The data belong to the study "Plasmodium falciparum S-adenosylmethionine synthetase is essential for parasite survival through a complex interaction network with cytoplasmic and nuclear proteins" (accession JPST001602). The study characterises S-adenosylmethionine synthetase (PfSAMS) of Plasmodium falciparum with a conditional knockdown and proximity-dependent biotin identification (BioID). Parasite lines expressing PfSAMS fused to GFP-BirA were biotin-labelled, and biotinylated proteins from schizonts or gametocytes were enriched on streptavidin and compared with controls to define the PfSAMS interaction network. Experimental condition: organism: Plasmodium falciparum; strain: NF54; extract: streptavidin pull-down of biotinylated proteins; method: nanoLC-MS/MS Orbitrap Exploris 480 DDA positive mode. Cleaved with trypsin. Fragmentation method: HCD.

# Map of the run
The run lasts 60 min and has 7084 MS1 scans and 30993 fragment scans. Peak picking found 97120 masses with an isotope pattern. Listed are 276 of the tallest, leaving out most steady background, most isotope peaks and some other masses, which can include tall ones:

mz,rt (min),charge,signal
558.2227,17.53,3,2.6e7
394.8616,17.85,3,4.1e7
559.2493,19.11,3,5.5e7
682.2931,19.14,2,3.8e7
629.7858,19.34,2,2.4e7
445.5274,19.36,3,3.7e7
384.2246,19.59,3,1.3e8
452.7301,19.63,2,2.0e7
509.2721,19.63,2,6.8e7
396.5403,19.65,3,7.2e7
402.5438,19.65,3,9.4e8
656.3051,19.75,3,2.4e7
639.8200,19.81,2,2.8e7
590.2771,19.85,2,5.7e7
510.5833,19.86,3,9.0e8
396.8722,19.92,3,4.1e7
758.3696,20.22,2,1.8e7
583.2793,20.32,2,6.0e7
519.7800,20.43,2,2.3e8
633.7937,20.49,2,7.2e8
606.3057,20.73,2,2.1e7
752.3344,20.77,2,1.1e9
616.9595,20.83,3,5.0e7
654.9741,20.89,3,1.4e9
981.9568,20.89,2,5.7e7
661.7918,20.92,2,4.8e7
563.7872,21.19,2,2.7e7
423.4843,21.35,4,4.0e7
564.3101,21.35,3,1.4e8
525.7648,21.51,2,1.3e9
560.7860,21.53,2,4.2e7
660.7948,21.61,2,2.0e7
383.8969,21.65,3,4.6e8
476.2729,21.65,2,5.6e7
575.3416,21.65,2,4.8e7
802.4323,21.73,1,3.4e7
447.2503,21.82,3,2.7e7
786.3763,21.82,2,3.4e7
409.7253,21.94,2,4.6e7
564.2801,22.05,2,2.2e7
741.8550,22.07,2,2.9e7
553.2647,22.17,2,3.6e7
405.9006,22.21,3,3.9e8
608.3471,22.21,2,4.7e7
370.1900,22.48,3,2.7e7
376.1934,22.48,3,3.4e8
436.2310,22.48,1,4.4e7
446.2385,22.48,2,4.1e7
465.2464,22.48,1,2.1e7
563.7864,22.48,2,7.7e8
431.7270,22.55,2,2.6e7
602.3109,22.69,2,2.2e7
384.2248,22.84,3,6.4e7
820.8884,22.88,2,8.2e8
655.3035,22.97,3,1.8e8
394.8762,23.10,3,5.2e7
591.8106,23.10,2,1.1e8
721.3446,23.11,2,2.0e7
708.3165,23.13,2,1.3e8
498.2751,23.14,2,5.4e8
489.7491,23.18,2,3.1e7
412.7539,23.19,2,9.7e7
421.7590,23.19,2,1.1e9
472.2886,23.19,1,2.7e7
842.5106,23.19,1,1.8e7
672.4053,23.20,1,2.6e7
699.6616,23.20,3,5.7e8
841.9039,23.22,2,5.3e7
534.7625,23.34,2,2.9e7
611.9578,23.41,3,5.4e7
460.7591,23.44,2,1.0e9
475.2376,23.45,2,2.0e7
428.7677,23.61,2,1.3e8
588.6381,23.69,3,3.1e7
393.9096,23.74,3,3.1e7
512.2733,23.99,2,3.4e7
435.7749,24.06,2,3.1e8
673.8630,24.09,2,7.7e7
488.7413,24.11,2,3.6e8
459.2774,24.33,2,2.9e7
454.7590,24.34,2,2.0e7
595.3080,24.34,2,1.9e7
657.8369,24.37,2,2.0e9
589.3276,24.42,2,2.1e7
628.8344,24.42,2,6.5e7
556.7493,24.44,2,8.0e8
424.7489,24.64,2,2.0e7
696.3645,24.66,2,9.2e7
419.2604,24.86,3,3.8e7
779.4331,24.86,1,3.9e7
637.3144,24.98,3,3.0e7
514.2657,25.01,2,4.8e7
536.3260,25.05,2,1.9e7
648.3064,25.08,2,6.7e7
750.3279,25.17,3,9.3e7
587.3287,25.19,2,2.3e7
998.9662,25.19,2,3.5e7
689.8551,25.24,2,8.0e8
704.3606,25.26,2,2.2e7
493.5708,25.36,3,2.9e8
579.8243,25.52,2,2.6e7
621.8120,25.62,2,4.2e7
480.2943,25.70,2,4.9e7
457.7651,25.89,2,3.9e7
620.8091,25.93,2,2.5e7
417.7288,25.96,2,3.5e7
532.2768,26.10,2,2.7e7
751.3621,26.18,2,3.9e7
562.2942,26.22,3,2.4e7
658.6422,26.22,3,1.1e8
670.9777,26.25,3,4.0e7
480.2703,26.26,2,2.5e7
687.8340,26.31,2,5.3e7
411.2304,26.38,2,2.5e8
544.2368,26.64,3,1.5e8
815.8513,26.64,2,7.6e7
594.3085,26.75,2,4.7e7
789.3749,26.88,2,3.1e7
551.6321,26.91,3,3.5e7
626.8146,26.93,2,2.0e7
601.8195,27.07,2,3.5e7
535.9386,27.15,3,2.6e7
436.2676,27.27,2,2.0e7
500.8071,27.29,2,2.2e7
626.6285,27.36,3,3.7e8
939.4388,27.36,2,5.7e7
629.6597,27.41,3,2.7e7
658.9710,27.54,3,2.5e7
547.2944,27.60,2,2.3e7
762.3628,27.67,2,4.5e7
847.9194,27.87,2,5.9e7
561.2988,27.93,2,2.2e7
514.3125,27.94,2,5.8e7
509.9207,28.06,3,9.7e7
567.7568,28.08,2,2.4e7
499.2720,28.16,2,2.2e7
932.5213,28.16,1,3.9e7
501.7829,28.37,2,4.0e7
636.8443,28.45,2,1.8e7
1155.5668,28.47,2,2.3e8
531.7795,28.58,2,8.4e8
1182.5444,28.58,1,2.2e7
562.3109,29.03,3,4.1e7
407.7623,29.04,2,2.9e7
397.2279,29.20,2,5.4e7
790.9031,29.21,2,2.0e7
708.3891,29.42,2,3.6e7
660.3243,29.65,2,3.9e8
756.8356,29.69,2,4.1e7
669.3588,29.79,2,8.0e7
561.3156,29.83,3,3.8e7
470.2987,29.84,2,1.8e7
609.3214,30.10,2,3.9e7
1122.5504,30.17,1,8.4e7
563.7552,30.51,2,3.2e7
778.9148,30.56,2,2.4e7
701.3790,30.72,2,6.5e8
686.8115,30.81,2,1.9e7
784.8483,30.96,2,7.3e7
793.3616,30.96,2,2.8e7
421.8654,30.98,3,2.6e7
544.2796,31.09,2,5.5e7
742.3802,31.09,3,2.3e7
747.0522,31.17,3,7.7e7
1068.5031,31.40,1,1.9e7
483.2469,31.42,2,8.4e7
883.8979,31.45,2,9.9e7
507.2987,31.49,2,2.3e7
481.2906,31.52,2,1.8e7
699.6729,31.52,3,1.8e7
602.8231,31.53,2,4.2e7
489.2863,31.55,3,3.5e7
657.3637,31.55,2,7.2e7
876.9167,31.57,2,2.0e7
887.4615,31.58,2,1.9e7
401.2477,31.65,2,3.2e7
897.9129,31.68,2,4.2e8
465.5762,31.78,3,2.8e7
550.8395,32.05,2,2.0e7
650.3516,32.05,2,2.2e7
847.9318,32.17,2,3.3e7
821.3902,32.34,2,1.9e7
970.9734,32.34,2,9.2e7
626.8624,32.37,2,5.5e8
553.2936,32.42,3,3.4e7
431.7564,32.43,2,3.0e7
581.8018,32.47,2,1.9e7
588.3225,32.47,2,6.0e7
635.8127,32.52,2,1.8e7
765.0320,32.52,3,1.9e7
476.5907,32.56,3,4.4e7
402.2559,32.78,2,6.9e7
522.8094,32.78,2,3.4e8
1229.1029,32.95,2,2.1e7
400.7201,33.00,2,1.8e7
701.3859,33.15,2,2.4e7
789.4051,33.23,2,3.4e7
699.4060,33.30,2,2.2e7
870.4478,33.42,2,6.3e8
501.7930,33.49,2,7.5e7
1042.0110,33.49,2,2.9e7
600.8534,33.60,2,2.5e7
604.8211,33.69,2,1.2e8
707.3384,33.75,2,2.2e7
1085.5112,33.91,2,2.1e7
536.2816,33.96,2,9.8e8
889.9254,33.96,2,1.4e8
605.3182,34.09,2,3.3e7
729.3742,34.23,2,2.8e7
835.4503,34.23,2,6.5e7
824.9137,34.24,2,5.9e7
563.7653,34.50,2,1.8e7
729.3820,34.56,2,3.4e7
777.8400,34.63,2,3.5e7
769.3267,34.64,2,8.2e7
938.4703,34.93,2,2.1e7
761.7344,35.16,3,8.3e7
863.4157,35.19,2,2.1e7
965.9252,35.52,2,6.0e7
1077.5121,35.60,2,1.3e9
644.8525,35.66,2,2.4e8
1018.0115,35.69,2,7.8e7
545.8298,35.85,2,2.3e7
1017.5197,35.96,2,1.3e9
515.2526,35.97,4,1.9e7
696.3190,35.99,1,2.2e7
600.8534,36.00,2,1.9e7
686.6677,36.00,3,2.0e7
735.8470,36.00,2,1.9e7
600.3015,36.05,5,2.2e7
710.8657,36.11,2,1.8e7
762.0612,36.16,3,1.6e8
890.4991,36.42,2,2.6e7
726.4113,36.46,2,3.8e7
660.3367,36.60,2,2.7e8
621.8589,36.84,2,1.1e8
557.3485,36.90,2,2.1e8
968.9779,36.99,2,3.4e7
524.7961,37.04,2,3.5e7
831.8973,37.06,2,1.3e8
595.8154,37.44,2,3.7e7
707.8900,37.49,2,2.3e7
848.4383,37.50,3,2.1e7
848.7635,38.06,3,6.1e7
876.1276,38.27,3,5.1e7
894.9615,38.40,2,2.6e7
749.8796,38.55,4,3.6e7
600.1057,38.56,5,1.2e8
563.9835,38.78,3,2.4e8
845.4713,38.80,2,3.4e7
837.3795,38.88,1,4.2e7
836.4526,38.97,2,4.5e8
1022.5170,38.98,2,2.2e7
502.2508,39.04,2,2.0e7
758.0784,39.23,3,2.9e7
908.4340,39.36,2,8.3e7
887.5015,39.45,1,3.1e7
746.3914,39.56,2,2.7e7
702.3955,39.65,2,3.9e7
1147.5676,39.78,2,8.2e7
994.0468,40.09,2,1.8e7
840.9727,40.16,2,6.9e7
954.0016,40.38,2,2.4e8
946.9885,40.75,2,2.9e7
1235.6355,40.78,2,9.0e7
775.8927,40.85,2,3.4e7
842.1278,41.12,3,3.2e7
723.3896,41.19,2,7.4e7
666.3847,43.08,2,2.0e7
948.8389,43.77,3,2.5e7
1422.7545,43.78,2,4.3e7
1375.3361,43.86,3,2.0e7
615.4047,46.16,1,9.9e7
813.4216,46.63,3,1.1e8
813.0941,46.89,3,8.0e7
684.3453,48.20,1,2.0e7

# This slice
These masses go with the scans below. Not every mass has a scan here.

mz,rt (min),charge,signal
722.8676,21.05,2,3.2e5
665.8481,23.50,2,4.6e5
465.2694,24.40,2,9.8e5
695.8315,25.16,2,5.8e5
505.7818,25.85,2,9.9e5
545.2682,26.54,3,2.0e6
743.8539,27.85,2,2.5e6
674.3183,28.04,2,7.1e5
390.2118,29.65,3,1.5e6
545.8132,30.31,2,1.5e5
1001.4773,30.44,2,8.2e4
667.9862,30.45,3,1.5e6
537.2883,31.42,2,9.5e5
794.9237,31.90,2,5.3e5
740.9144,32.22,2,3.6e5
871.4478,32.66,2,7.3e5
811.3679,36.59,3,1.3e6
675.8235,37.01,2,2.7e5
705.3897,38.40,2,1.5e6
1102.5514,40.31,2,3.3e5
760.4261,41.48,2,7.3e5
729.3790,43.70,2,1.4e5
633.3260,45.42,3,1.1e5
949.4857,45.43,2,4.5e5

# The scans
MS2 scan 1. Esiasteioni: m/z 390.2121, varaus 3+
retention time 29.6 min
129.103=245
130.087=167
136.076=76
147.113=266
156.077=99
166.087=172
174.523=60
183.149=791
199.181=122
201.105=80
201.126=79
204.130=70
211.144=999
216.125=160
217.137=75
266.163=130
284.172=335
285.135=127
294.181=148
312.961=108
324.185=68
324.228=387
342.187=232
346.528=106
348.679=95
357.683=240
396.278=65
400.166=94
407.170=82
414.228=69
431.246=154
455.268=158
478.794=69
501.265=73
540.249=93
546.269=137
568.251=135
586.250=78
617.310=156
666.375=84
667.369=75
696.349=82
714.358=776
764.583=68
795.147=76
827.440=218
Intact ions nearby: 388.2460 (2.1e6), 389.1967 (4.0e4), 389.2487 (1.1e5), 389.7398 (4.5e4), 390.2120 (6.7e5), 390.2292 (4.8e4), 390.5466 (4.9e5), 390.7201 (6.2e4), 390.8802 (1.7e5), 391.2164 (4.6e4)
Fragment matches:
ion	m/z
PL internal	211.144
PL-CO internal	183.149
y6	714.358
PLL internal	324.228
y2	284.172
y1	147.113
y1-H2O	129.103
y6²⁺	357.683
b3	342.187
y7	827.440
y1-NH3	130.087
y3²⁺	216.125
b4	455.268
y5	617.310
y3	431.246
y4	546.269
PADFH internal	568.251
y2-H2O	266.163
FH internal	285.135
y6-H2O²⁺	348.679
DFH internal	400.166
y6-H2O	696.349
a2	201.105
y7²⁺	414.228
Plausible peptides:
* MPLLPADFHK [99%]

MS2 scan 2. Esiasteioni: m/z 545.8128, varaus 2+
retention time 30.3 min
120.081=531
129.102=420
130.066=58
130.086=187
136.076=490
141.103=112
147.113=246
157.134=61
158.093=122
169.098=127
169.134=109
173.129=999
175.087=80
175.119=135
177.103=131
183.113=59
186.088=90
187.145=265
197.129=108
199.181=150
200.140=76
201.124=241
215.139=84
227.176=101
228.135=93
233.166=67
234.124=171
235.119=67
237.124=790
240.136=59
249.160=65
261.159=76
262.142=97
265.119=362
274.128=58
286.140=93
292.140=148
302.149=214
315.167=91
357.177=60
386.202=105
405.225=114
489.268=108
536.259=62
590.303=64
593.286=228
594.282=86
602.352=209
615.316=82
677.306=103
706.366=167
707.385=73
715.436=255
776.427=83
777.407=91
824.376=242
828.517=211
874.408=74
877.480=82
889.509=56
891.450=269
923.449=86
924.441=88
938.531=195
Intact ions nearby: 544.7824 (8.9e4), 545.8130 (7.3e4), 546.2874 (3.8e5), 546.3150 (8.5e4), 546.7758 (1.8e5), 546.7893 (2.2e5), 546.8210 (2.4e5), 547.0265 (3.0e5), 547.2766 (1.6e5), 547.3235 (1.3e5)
Fragment matches:
ion	m/z
imm. F	120.081
y1-H2O	129.102
y6	715.436
y1	147.113
y7	828.517
y5	602.352
y1-NH3	130.086
b4	489.268
y2	262.142
Plausible peptides:
* DFIINLIDK [85%]

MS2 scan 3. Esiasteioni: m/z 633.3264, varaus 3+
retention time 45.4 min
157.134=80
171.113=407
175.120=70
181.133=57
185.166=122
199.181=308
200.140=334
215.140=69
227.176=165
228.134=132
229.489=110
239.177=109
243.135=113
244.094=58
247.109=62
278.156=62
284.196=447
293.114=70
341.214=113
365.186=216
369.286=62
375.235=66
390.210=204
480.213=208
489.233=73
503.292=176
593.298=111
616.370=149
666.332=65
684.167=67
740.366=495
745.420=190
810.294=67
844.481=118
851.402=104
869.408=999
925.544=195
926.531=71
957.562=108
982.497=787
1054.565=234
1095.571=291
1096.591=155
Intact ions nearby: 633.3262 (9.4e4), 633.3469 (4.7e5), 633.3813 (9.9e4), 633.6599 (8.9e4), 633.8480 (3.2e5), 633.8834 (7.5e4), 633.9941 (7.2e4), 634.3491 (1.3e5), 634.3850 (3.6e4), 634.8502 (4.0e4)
Fragment matches:
ion	m/z
y3	390.210
y6	745.420
y4	503.292
y5	616.370
y7	844.481
y8	957.562
y1	175.120
b2	293.114
b6-H2O	810.294
Plausible peptides:
* EYEYNELLVELLTNR [90%]
Looks chimeric with: GILLEFLDSMK (2+), giving b2 171.113, b3 284.196, y3 365.186, y4 480.213, y5 593.298, y6 740.366, y7 869.408, y9 1095.571

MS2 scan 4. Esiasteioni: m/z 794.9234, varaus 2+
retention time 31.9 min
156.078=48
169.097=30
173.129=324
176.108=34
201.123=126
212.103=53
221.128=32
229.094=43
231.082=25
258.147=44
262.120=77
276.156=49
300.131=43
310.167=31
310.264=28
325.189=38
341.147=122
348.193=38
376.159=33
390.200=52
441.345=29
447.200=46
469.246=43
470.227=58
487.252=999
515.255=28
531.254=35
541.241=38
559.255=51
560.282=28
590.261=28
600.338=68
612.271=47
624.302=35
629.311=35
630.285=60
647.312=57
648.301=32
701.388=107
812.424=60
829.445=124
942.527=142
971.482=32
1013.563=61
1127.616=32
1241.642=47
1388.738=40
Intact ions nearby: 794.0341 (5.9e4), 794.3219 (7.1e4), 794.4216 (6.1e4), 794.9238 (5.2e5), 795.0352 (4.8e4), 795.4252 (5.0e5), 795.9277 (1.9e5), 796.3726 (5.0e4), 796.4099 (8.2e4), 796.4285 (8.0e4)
Fragment matches:
ion	m/z
y4	487.252
a2	173.129
y8	942.527
b2	201.123
y7	829.445
PNE internal	341.147
y6	701.388
FN internal	262.120
y5	600.338
y9	1013.563
b6-NH3	630.285
y7-NH3	812.424
y4-NH3	470.227
b6	647.312
PN internal	212.103
y3	390.200
b5-NH3	559.255
y2	276.156
y11	1241.642
FNNA internal	447.200
y2-H2O	258.147
y4-H2O	469.246
NN internal	229.094
NNA internal	300.131
y12	1388.738
b3	348.193
IPN internal	325.189
b6-H2O	629.311
y10	1127.616
b9-H2O	971.482
Plausible peptides:
* SIFNNALQTIPNEK [99%]

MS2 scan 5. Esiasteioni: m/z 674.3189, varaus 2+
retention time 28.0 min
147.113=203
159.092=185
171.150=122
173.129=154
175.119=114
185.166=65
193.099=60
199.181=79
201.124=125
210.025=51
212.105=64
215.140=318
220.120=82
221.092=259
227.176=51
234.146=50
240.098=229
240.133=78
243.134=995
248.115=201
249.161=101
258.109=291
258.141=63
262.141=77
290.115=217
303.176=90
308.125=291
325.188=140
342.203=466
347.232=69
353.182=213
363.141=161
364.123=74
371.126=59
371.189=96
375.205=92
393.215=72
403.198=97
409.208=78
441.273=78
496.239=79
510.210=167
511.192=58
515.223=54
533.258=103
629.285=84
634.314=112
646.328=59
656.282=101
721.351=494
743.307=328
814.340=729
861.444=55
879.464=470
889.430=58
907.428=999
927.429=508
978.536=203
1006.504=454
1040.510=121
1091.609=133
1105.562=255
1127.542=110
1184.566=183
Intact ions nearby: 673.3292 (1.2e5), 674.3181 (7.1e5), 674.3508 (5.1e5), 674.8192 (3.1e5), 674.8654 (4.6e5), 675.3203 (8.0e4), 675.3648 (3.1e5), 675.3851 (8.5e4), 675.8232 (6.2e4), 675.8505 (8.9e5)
Fragment matches:
ion	m/z
y7	814.340
y8	927.429
y6	743.307
b3	308.125
b2	221.092
b3-H2O	290.115
y1	147.113
y11	1184.566
y9	1040.510
y10	1127.542
b4-H2O	403.198
y4	496.239
y3	409.208
y2	262.141
a2	193.099
Plausible peptides:
* YGSLLASC[+57.0215]SFDK [99%]
Looks chimeric with: LEVVWSTTEQR (2+), giving y1 175.119, b2 243.134, y2 303.176, b3 342.203, b4 441.273, y5 634.314, y6 721.351, y7 907.428, y8 1006.504, y9 1105.562

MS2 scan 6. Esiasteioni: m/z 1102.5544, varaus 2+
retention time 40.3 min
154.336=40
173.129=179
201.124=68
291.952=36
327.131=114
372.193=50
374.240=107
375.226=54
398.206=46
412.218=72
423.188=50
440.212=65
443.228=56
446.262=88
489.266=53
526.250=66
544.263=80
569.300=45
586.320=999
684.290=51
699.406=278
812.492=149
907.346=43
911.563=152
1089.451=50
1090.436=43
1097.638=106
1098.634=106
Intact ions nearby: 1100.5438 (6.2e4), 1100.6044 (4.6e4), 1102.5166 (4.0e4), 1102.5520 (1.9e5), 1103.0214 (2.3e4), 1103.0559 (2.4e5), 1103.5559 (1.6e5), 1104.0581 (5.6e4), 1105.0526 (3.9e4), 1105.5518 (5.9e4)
Fragment matches:
ion	m/z
y5	586.320
y6	699.406
a2	173.129
y8	911.563
y7	812.492
PDN internal	327.131
y3	374.240
y9 isotope	1098.634
y9	1097.638
b2	201.124
b5	443.228
y4	489.266
b7-NH3	684.290
b4	372.193
b10-H2O	1089.451
y5-NH3	569.300
b10-NH3	1090.436
Plausible peptides:
* SIGNAEEENYWVLLPDNLK [99%]

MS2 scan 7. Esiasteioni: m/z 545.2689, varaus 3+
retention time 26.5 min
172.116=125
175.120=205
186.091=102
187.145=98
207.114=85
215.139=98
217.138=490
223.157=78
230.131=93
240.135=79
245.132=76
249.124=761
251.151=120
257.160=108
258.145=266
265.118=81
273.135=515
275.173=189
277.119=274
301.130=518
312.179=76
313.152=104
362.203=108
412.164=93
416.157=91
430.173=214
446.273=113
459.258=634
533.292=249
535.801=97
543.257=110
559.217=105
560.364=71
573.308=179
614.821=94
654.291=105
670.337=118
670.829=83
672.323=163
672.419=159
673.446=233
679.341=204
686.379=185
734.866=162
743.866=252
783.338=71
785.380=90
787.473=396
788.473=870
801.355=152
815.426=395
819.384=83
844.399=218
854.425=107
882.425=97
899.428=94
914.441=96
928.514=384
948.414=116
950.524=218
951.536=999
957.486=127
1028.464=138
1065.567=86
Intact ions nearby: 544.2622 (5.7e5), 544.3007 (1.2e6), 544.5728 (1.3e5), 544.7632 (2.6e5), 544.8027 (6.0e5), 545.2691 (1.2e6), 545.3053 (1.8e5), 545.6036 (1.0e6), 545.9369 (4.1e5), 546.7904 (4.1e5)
Fragment matches:
ion	m/z
a2	249.124
y4	459.258
y7	815.426
y8	928.514
b2	277.119
y2-NH3	258.145
y12²⁺	743.866
y9²⁺	533.292
EYH internal	430.173
y11²⁺	679.341
y2	275.173
y6	686.379
y5	573.308
y12-H2O²⁺	734.866
b6-H2O	801.355
y11-H2O²⁺	670.337
b7	948.414
EYHL internal	543.257
y3	362.203
y2-H2O	257.160
EEYH internal	559.217
PSQ internal	313.152
y10²⁺	614.821
EYH-H2O internal	412.164
y4²⁺	230.131
y9	1065.567
y11-NH3²⁺	670.829
Plausible peptides:
* FEEYHLELNPSQK [99%]

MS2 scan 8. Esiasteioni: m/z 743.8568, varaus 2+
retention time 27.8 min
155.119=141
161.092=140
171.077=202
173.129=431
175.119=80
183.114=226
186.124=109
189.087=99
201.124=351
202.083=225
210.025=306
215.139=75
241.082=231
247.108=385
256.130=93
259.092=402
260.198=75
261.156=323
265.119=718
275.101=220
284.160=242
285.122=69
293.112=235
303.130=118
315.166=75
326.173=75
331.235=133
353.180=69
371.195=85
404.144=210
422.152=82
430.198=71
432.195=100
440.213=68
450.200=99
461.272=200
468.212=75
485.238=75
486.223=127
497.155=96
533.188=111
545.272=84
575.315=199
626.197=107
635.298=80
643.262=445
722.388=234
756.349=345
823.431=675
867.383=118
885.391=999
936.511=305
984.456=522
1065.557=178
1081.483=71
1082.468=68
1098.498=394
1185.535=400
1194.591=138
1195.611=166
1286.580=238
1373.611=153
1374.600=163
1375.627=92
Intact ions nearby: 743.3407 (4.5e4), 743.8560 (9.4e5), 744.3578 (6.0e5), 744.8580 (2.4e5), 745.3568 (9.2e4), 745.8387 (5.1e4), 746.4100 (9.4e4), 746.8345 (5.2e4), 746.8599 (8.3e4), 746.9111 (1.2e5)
Fragment matches:
ion	m/z
a2	265.119
y7	823.431
y2	261.156
y8	936.511
b2	293.112
y6	722.388
b2-H2O	275.101
b3-H2O	404.144
y4	461.272
y5	575.315
y9	1065.557
y10	1194.591
b4-H2O	533.188
TFNS internal	450.200
b3	422.152
NSI internal	315.166
y6-NH3²⁺	353.180
Plausible peptides:
* EYEEITFNSINK [99%]

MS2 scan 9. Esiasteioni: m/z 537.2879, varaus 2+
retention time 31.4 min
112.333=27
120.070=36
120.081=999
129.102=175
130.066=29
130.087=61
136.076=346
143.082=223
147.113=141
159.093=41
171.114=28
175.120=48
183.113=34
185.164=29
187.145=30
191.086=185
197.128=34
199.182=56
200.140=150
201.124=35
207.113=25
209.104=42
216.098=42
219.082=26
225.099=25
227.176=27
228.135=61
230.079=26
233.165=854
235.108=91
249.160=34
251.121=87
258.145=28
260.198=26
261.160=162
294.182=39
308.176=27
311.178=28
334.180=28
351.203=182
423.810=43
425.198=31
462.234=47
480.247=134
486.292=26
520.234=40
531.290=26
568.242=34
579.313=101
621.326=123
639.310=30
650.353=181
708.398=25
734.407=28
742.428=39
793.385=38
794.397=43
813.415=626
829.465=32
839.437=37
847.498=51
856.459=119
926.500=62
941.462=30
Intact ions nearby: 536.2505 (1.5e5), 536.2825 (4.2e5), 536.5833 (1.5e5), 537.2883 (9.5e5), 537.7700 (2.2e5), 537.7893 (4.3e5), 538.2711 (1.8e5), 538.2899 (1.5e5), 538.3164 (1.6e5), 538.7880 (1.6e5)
Fragment matches:
ion	m/z
imm. F	120.081
a2	233.165
y7	813.415
imm. Y	136.076
y3	351.203
y6	650.353
y1-H2O	129.102
b2	261.160
y1	147.113
y4	480.247
y5	579.313
YA internal	235.108
y8	926.500
y1-NH3	130.087
y4-H2O	462.234
y2	294.182
y3-NH3	334.180
AV internal	171.114
YA-CO internal	207.113
Plausible peptides:
* FIYAVEGFK [99%]

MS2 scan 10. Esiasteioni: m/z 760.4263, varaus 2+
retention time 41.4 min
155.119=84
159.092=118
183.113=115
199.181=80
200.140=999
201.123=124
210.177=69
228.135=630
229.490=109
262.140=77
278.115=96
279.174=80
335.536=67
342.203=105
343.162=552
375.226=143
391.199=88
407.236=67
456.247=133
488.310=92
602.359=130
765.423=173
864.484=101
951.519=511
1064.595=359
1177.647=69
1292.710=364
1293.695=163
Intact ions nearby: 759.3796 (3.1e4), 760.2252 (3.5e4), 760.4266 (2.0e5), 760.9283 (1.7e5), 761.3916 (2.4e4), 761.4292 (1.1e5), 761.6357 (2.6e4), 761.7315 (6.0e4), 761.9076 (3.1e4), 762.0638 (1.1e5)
Fragment matches:
ion	m/z
a2	200.140
b2	228.135
b3	343.162
y8	951.519
y11	1292.710
y9	1064.595
y6	765.423
y3	375.226
b4	456.247
y5	602.359
IS internal	201.123
IS-H2O internal	183.113
IDI internal	342.203
y7	864.484
YN internal	278.115
y4	488.310
YNI internal	391.199
y2	262.140
Plausible peptides:
* NIDIISVYNIIDK [99%]

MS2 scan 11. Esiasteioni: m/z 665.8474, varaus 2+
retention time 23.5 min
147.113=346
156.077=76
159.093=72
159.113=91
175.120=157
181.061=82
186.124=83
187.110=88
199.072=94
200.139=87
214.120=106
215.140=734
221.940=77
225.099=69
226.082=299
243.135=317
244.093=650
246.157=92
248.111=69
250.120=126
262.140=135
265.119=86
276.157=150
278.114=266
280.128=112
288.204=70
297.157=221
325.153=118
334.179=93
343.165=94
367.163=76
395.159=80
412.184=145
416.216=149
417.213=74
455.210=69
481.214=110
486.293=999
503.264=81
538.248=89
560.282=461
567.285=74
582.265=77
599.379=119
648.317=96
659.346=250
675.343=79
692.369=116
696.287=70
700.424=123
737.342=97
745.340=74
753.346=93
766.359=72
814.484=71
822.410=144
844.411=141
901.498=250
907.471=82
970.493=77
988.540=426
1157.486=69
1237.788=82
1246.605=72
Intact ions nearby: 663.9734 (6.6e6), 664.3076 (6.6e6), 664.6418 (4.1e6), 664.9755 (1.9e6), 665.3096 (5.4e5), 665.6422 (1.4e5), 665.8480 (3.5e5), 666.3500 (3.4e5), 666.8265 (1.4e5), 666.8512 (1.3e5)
Fragment matches:
ion	m/z
y4	486.293
b2	244.093
y9	988.540
y1	147.113
b2-H2O	226.082
y8	901.498
y2	276.157
SNTL internal	416.216
b4-H2O	412.184
y6	700.424
y5	599.379
b3-H2O	325.153
b3	343.165
Plausible peptides:
* ENVSSNTLPLEK [99%]

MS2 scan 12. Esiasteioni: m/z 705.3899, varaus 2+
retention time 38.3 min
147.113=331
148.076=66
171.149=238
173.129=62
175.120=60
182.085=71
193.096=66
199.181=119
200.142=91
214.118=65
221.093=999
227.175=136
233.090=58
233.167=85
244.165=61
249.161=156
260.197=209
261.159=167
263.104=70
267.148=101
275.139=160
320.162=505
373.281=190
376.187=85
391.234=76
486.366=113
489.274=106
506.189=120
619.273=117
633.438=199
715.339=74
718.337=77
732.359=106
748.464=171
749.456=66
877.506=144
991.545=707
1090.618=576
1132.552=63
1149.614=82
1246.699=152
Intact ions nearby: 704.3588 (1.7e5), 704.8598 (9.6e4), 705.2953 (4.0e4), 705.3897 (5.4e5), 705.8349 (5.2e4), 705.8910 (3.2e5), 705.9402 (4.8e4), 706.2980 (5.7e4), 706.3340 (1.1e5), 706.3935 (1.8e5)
Fragment matches:
ion	m/z
b2	221.093
y8	991.545
y9	1090.618
b3	320.162
y1	147.113
y2	260.197
y5	633.438
y3	373.281
y6	748.464
FL internal	261.159
y11	1246.699
y7	877.506
LL internal	227.175
NEDF internal	506.189
LL-CO internal	199.181
y4	486.366
DFLL internal	489.274
DFL internal	376.187
FL-CO internal	233.167
DF internal	263.104
a2	193.096
VN internal	214.118
Plausible peptides:
* YGVVNEDFLLLK [99%]

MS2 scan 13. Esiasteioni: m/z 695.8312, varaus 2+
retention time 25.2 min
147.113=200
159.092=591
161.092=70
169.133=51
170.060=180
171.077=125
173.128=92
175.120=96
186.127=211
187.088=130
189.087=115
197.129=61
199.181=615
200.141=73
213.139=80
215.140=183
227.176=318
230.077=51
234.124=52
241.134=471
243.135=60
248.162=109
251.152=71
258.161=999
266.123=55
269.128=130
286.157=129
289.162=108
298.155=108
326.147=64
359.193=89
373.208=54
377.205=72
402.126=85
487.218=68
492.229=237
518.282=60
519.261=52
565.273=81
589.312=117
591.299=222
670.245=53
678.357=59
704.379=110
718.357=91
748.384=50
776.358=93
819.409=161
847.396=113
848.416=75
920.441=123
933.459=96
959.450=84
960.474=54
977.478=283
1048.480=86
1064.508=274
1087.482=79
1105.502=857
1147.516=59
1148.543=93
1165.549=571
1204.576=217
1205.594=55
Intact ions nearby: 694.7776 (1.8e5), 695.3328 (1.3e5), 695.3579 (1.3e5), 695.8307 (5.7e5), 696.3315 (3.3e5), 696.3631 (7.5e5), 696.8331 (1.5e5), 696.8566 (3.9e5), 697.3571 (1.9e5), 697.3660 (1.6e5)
Fragment matches:
ion	m/z
a2	258.161
y10	1105.502
imm. W	159.092
y4	492.229
y5	591.299
y11	1204.576
y1	147.113
y7	819.409
b2	286.157
y6	704.379
y2	248.162
y8	933.459
y3-H2O	359.193
y9	1048.480
GDND internal	402.126
y10-H2O	1087.482
y3	377.205
b6-NH3	670.245
DN internal	230.077
Plausible peptides:
* WVGDNDIVDETK [99%]

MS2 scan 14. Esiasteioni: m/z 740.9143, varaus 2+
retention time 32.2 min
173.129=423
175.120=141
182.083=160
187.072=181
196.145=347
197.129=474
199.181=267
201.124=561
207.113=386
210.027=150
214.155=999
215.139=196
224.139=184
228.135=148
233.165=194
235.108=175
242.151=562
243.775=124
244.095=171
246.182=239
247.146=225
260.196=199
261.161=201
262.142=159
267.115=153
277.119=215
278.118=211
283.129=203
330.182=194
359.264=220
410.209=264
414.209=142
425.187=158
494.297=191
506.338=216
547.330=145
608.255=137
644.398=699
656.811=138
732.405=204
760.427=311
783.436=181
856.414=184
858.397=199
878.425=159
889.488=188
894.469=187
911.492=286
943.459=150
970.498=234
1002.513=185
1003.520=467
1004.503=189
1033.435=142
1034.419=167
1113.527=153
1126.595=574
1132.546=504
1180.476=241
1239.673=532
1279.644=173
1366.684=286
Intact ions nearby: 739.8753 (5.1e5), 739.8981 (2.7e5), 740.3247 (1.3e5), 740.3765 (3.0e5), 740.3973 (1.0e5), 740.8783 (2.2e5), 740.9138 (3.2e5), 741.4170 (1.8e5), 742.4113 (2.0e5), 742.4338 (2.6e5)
Fragment matches:
ion	m/z
a2	214.155
y9	1126.595
b2	242.151
y10	1239.673
y7	911.492
y2	246.182
y3	359.264
y4	506.338
prec-NH3²⁺	732.405
y7-NH3	894.469
b2-H2O	224.139
y6	783.436
Plausible peptides:
* QILSQQNYFLVK [99%]

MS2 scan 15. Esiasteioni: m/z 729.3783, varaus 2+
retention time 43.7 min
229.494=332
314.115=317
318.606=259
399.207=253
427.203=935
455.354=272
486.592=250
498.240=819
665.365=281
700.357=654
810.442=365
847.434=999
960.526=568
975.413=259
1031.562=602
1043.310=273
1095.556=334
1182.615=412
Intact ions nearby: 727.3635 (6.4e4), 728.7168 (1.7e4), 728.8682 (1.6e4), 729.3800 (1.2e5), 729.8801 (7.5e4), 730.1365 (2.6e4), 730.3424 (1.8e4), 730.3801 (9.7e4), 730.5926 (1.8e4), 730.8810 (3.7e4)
Fragment matches:
ion	m/z
y7	847.434
b4	427.203
b5	498.240
y6	700.357
y9	1031.562
y8	960.526
b11	1182.615
b3	314.115
a4	399.207
Plausible peptides:
* C[+39.9949]GILAIFHSSIEK [70%]

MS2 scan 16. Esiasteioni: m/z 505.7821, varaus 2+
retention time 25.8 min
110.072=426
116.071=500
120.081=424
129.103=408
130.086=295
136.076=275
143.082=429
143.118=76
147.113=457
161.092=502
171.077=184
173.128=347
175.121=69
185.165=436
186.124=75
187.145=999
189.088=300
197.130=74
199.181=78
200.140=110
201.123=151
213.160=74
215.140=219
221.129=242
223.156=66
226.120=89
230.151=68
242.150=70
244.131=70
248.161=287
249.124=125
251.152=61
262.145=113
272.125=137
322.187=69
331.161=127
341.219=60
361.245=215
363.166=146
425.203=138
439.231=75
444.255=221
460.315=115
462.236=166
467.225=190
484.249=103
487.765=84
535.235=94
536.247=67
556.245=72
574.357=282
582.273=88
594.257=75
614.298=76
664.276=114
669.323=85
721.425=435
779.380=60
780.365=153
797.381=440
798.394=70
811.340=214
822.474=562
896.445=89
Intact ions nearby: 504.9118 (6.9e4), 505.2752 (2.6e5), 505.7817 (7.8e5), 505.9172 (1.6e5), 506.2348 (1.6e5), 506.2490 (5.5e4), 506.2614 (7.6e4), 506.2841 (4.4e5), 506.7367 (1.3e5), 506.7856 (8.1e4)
Fragment matches:
ion	m/z
y7	822.474
a2	161.092
y1	147.113
y6	721.425
imm. F	120.081
y1-H2O	129.103
b2	189.088
y1-NH3	130.086
y2	248.161
y5	574.357
y3	361.245
b2-H2O	171.077
TFNV internal	462.236
TFN internal	363.166
b3-H2O	272.125
y4	460.315
y2-H2O	230.151
Plausible peptides:
* STTFNVLTK [99%]

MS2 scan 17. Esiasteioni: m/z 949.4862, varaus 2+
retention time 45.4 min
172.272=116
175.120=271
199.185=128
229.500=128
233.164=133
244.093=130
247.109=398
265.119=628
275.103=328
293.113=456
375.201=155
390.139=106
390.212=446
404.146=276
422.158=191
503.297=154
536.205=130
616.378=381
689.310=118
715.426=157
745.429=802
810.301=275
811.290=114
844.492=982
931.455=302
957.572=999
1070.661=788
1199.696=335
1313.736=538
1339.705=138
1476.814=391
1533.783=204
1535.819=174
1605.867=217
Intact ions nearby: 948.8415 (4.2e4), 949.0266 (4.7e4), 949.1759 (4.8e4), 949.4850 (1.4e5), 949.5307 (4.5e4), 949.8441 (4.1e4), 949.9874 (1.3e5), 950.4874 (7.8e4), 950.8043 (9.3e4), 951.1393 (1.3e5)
The same neutral mass as scan 3, in a different charge state and at about the same time. Recurring here: that scan's b2, y1, y3, y4, y5, y6, y7 and y8.
Fragment matches:
ion	m/z
y8	957.572
y7	844.492
y6	745.429
y9	1070.661
a2	265.119
y11	1313.736
b2	293.113
y3	390.212
y12	1476.814
y5	616.378
y10	1199.696
b2-H2O	275.103
b3-H2O	404.146
b6-H2O	810.301
y1	175.120
y13	1605.867
b3	422.158
y4	503.297
NE internal	244.093
b6-NH3	811.290
Plausible peptides:
* EYEYNELLVELLTNR [99%]

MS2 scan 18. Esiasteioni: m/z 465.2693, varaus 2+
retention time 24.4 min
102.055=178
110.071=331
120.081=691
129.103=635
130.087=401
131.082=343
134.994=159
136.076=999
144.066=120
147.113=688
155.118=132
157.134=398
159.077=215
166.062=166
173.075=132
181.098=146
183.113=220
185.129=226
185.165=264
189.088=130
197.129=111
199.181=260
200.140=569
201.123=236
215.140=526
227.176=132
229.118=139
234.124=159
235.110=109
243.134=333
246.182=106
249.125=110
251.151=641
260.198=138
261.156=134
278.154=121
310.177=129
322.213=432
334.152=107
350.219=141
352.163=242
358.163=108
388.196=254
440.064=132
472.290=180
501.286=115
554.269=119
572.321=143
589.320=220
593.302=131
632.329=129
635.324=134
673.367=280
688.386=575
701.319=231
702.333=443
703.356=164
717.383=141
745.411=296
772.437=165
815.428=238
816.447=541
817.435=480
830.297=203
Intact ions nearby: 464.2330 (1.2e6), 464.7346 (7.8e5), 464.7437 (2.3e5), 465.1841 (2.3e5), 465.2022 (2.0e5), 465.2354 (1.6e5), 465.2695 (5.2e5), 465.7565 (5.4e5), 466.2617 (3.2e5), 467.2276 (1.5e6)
Fragment matches:
ion	m/z
y1	147.113
y1-H2O	129.103
y7	816.447
y1-NH3	130.087
a2	157.134
y6	745.411
b2	185.129
imm. E	102.055
y2	261.156
y5	632.329
Plausible peptides:
* IALEELNK [98%]

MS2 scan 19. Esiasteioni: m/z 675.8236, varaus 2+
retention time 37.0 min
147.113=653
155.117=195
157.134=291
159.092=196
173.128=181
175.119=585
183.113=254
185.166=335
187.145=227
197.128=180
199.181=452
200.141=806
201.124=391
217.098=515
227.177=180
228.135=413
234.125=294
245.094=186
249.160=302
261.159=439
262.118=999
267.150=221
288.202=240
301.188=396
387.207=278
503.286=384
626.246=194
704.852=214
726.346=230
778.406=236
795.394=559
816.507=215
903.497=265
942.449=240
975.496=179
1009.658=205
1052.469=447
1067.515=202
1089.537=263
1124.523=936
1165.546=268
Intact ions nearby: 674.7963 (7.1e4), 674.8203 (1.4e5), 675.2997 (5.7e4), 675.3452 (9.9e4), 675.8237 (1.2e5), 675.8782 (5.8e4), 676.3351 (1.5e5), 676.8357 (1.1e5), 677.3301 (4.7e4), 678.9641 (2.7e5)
Fragment matches:
ion	m/z
b2	262.118
y1	147.113
y6	795.394
y2	261.159
y4	503.286
a2	234.125
y8	1089.537
y7	942.449
b2-NH3	245.094
Plausible peptides:
* FNFFYEIENK [99%]

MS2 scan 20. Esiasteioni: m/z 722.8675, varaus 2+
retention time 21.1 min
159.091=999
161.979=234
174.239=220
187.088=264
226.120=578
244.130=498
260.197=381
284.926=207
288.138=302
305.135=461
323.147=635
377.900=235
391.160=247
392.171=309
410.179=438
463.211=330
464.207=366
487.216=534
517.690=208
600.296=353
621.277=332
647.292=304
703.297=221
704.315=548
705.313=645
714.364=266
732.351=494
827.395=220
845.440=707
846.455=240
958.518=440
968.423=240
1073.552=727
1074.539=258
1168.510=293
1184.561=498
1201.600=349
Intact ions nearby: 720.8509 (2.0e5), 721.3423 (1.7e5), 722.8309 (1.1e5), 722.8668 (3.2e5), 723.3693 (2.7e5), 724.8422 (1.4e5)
Fragment matches:
ion	m/z
y9	1073.552
y7	845.440
b2-H2O	226.120
b4	487.216
b2	244.130
y10-NH3	1184.561
y6	732.351
y8	958.518
y2	260.197
b5	600.296
y10	1201.600
b10-NH3	1168.510
prec-NH3²⁺	714.364
Plausible peptides:
* DKQDIINNDELK [99%]

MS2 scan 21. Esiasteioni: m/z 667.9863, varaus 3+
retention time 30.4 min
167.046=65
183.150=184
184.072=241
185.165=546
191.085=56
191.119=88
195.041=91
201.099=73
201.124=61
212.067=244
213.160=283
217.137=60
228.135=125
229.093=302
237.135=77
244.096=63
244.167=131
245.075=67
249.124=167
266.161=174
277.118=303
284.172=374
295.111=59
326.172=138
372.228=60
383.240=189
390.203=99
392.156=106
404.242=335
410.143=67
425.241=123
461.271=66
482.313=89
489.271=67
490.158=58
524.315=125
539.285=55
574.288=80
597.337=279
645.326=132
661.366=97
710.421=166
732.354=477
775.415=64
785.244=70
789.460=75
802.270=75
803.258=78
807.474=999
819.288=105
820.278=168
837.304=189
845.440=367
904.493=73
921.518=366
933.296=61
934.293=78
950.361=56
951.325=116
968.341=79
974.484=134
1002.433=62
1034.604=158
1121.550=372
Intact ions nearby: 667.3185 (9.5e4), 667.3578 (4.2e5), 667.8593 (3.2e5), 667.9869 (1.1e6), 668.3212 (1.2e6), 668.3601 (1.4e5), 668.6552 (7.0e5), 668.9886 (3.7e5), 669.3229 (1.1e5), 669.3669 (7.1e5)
Fragment matches:
ion	m/z
y7	807.474
y2	284.172
y8	921.518
y7²⁺	404.242
b2	229.093
y5	597.337
b2-NH3	212.067
y3	383.240
b7	837.304
y2-H2O	266.161
b7-NH3	820.278
y6	710.421
y9	1034.604
PID internal	326.172
LN internal	228.135
PIDV internal	425.241
b8-NH3	951.325
b3	392.156
b7-H2O	819.288
PIDVVH internal	661.366
y4	482.313
b8	968.341
VH internal	237.135
y7-H2O	789.460
y8-NH3	904.493
a2	201.099
DE internal	245.075
b4-NH3	490.158
Plausible peptides:
* NNYDENSMLNPIDVVHK [99%]

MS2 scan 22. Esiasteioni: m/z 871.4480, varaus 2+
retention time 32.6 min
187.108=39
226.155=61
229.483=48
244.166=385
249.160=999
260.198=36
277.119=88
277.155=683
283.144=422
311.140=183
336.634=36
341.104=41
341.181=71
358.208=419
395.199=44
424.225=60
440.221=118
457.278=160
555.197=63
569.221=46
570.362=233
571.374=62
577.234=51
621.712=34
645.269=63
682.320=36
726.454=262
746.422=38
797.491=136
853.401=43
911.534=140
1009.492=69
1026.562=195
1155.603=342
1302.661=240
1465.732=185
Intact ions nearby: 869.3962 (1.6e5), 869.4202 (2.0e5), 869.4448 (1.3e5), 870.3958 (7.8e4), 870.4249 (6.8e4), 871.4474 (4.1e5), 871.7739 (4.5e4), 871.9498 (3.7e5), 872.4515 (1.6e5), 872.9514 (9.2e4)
Fragment matches: none
Plausible peptides: unassigned

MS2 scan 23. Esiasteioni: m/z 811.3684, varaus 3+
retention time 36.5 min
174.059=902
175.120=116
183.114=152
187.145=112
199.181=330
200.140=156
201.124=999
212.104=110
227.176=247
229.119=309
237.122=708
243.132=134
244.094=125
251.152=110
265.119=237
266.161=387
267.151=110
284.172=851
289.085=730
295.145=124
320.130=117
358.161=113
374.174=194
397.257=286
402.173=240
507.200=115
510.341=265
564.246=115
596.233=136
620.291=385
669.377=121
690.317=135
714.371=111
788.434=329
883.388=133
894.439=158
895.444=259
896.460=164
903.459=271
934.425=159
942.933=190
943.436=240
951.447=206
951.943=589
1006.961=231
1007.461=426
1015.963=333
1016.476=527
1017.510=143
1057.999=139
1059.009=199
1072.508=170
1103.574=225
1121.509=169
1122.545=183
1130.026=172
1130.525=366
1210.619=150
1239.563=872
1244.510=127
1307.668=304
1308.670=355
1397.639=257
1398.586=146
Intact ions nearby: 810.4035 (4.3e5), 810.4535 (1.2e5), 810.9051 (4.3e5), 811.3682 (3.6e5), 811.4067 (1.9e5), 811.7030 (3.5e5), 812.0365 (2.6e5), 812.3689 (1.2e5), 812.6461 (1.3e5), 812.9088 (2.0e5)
Fragment matches:
ion	m/z
b1	174.059
y2	284.172
b2	289.085
y17-NH3²⁺	1007.461
y2-H2O	266.161
y19²⁺ isotope	1130.525
y11 isotope	1308.670
y17²⁺	1015.963
y6	788.434
y11	1307.668
y3	397.257
y7	903.459
y4	510.341
y16-NH3²⁺ isotope	943.436
b3	402.173
y17-H2O²⁺	1006.961
y9	1103.574
y16²⁺	951.447
a3	374.174
y16-NH3²⁺	942.933
y19²⁺	1130.026
y18²⁺	1072.508
y19-NH3²⁺	1121.509
DLE internal	358.161
Plausible peptides:
* [+42.0106]-MDLENDNNHGFSLDYDLLHK [99%]

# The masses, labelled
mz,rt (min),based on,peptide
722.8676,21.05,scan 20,DKQDIINNDELK
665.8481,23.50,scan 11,ENVSSNTLPLEK
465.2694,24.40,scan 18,IALEELNK
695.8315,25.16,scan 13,WVGDNDIVDETK
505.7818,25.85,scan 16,STTFNVLTK
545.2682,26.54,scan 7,FEEYHLELNPSQK
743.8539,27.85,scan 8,EYEEITFNSINK
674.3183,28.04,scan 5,YGSLLASC[+57.0215]SFDK
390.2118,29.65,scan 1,MPLLPADFHK
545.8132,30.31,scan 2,DFIINLIDK
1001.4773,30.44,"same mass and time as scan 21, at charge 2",NNYDENSMLNPIDVVHK
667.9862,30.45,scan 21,NNYDENSMLNPIDVVHK
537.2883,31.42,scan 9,FIYAVEGFK
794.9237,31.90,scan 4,SIFNNALQTIPNEK
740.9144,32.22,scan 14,QILSQQNYFLVK
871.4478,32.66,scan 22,unassigned
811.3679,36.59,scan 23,[+42.0106]-MDLENDNNHGFSLDYDLLHK
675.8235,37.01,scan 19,FNFFYEIENK
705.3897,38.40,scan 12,YGVVNEDFLLLK
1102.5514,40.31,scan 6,SIGNAEEENYWVLLPDNLK
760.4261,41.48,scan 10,NIDIISVYNIIDK
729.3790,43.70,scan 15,C[+39.9949]GILAIFHSSIEK (uncertain)
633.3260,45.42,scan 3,EYEYNELLVELLTNR
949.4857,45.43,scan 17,EYEYNELLVELLTNR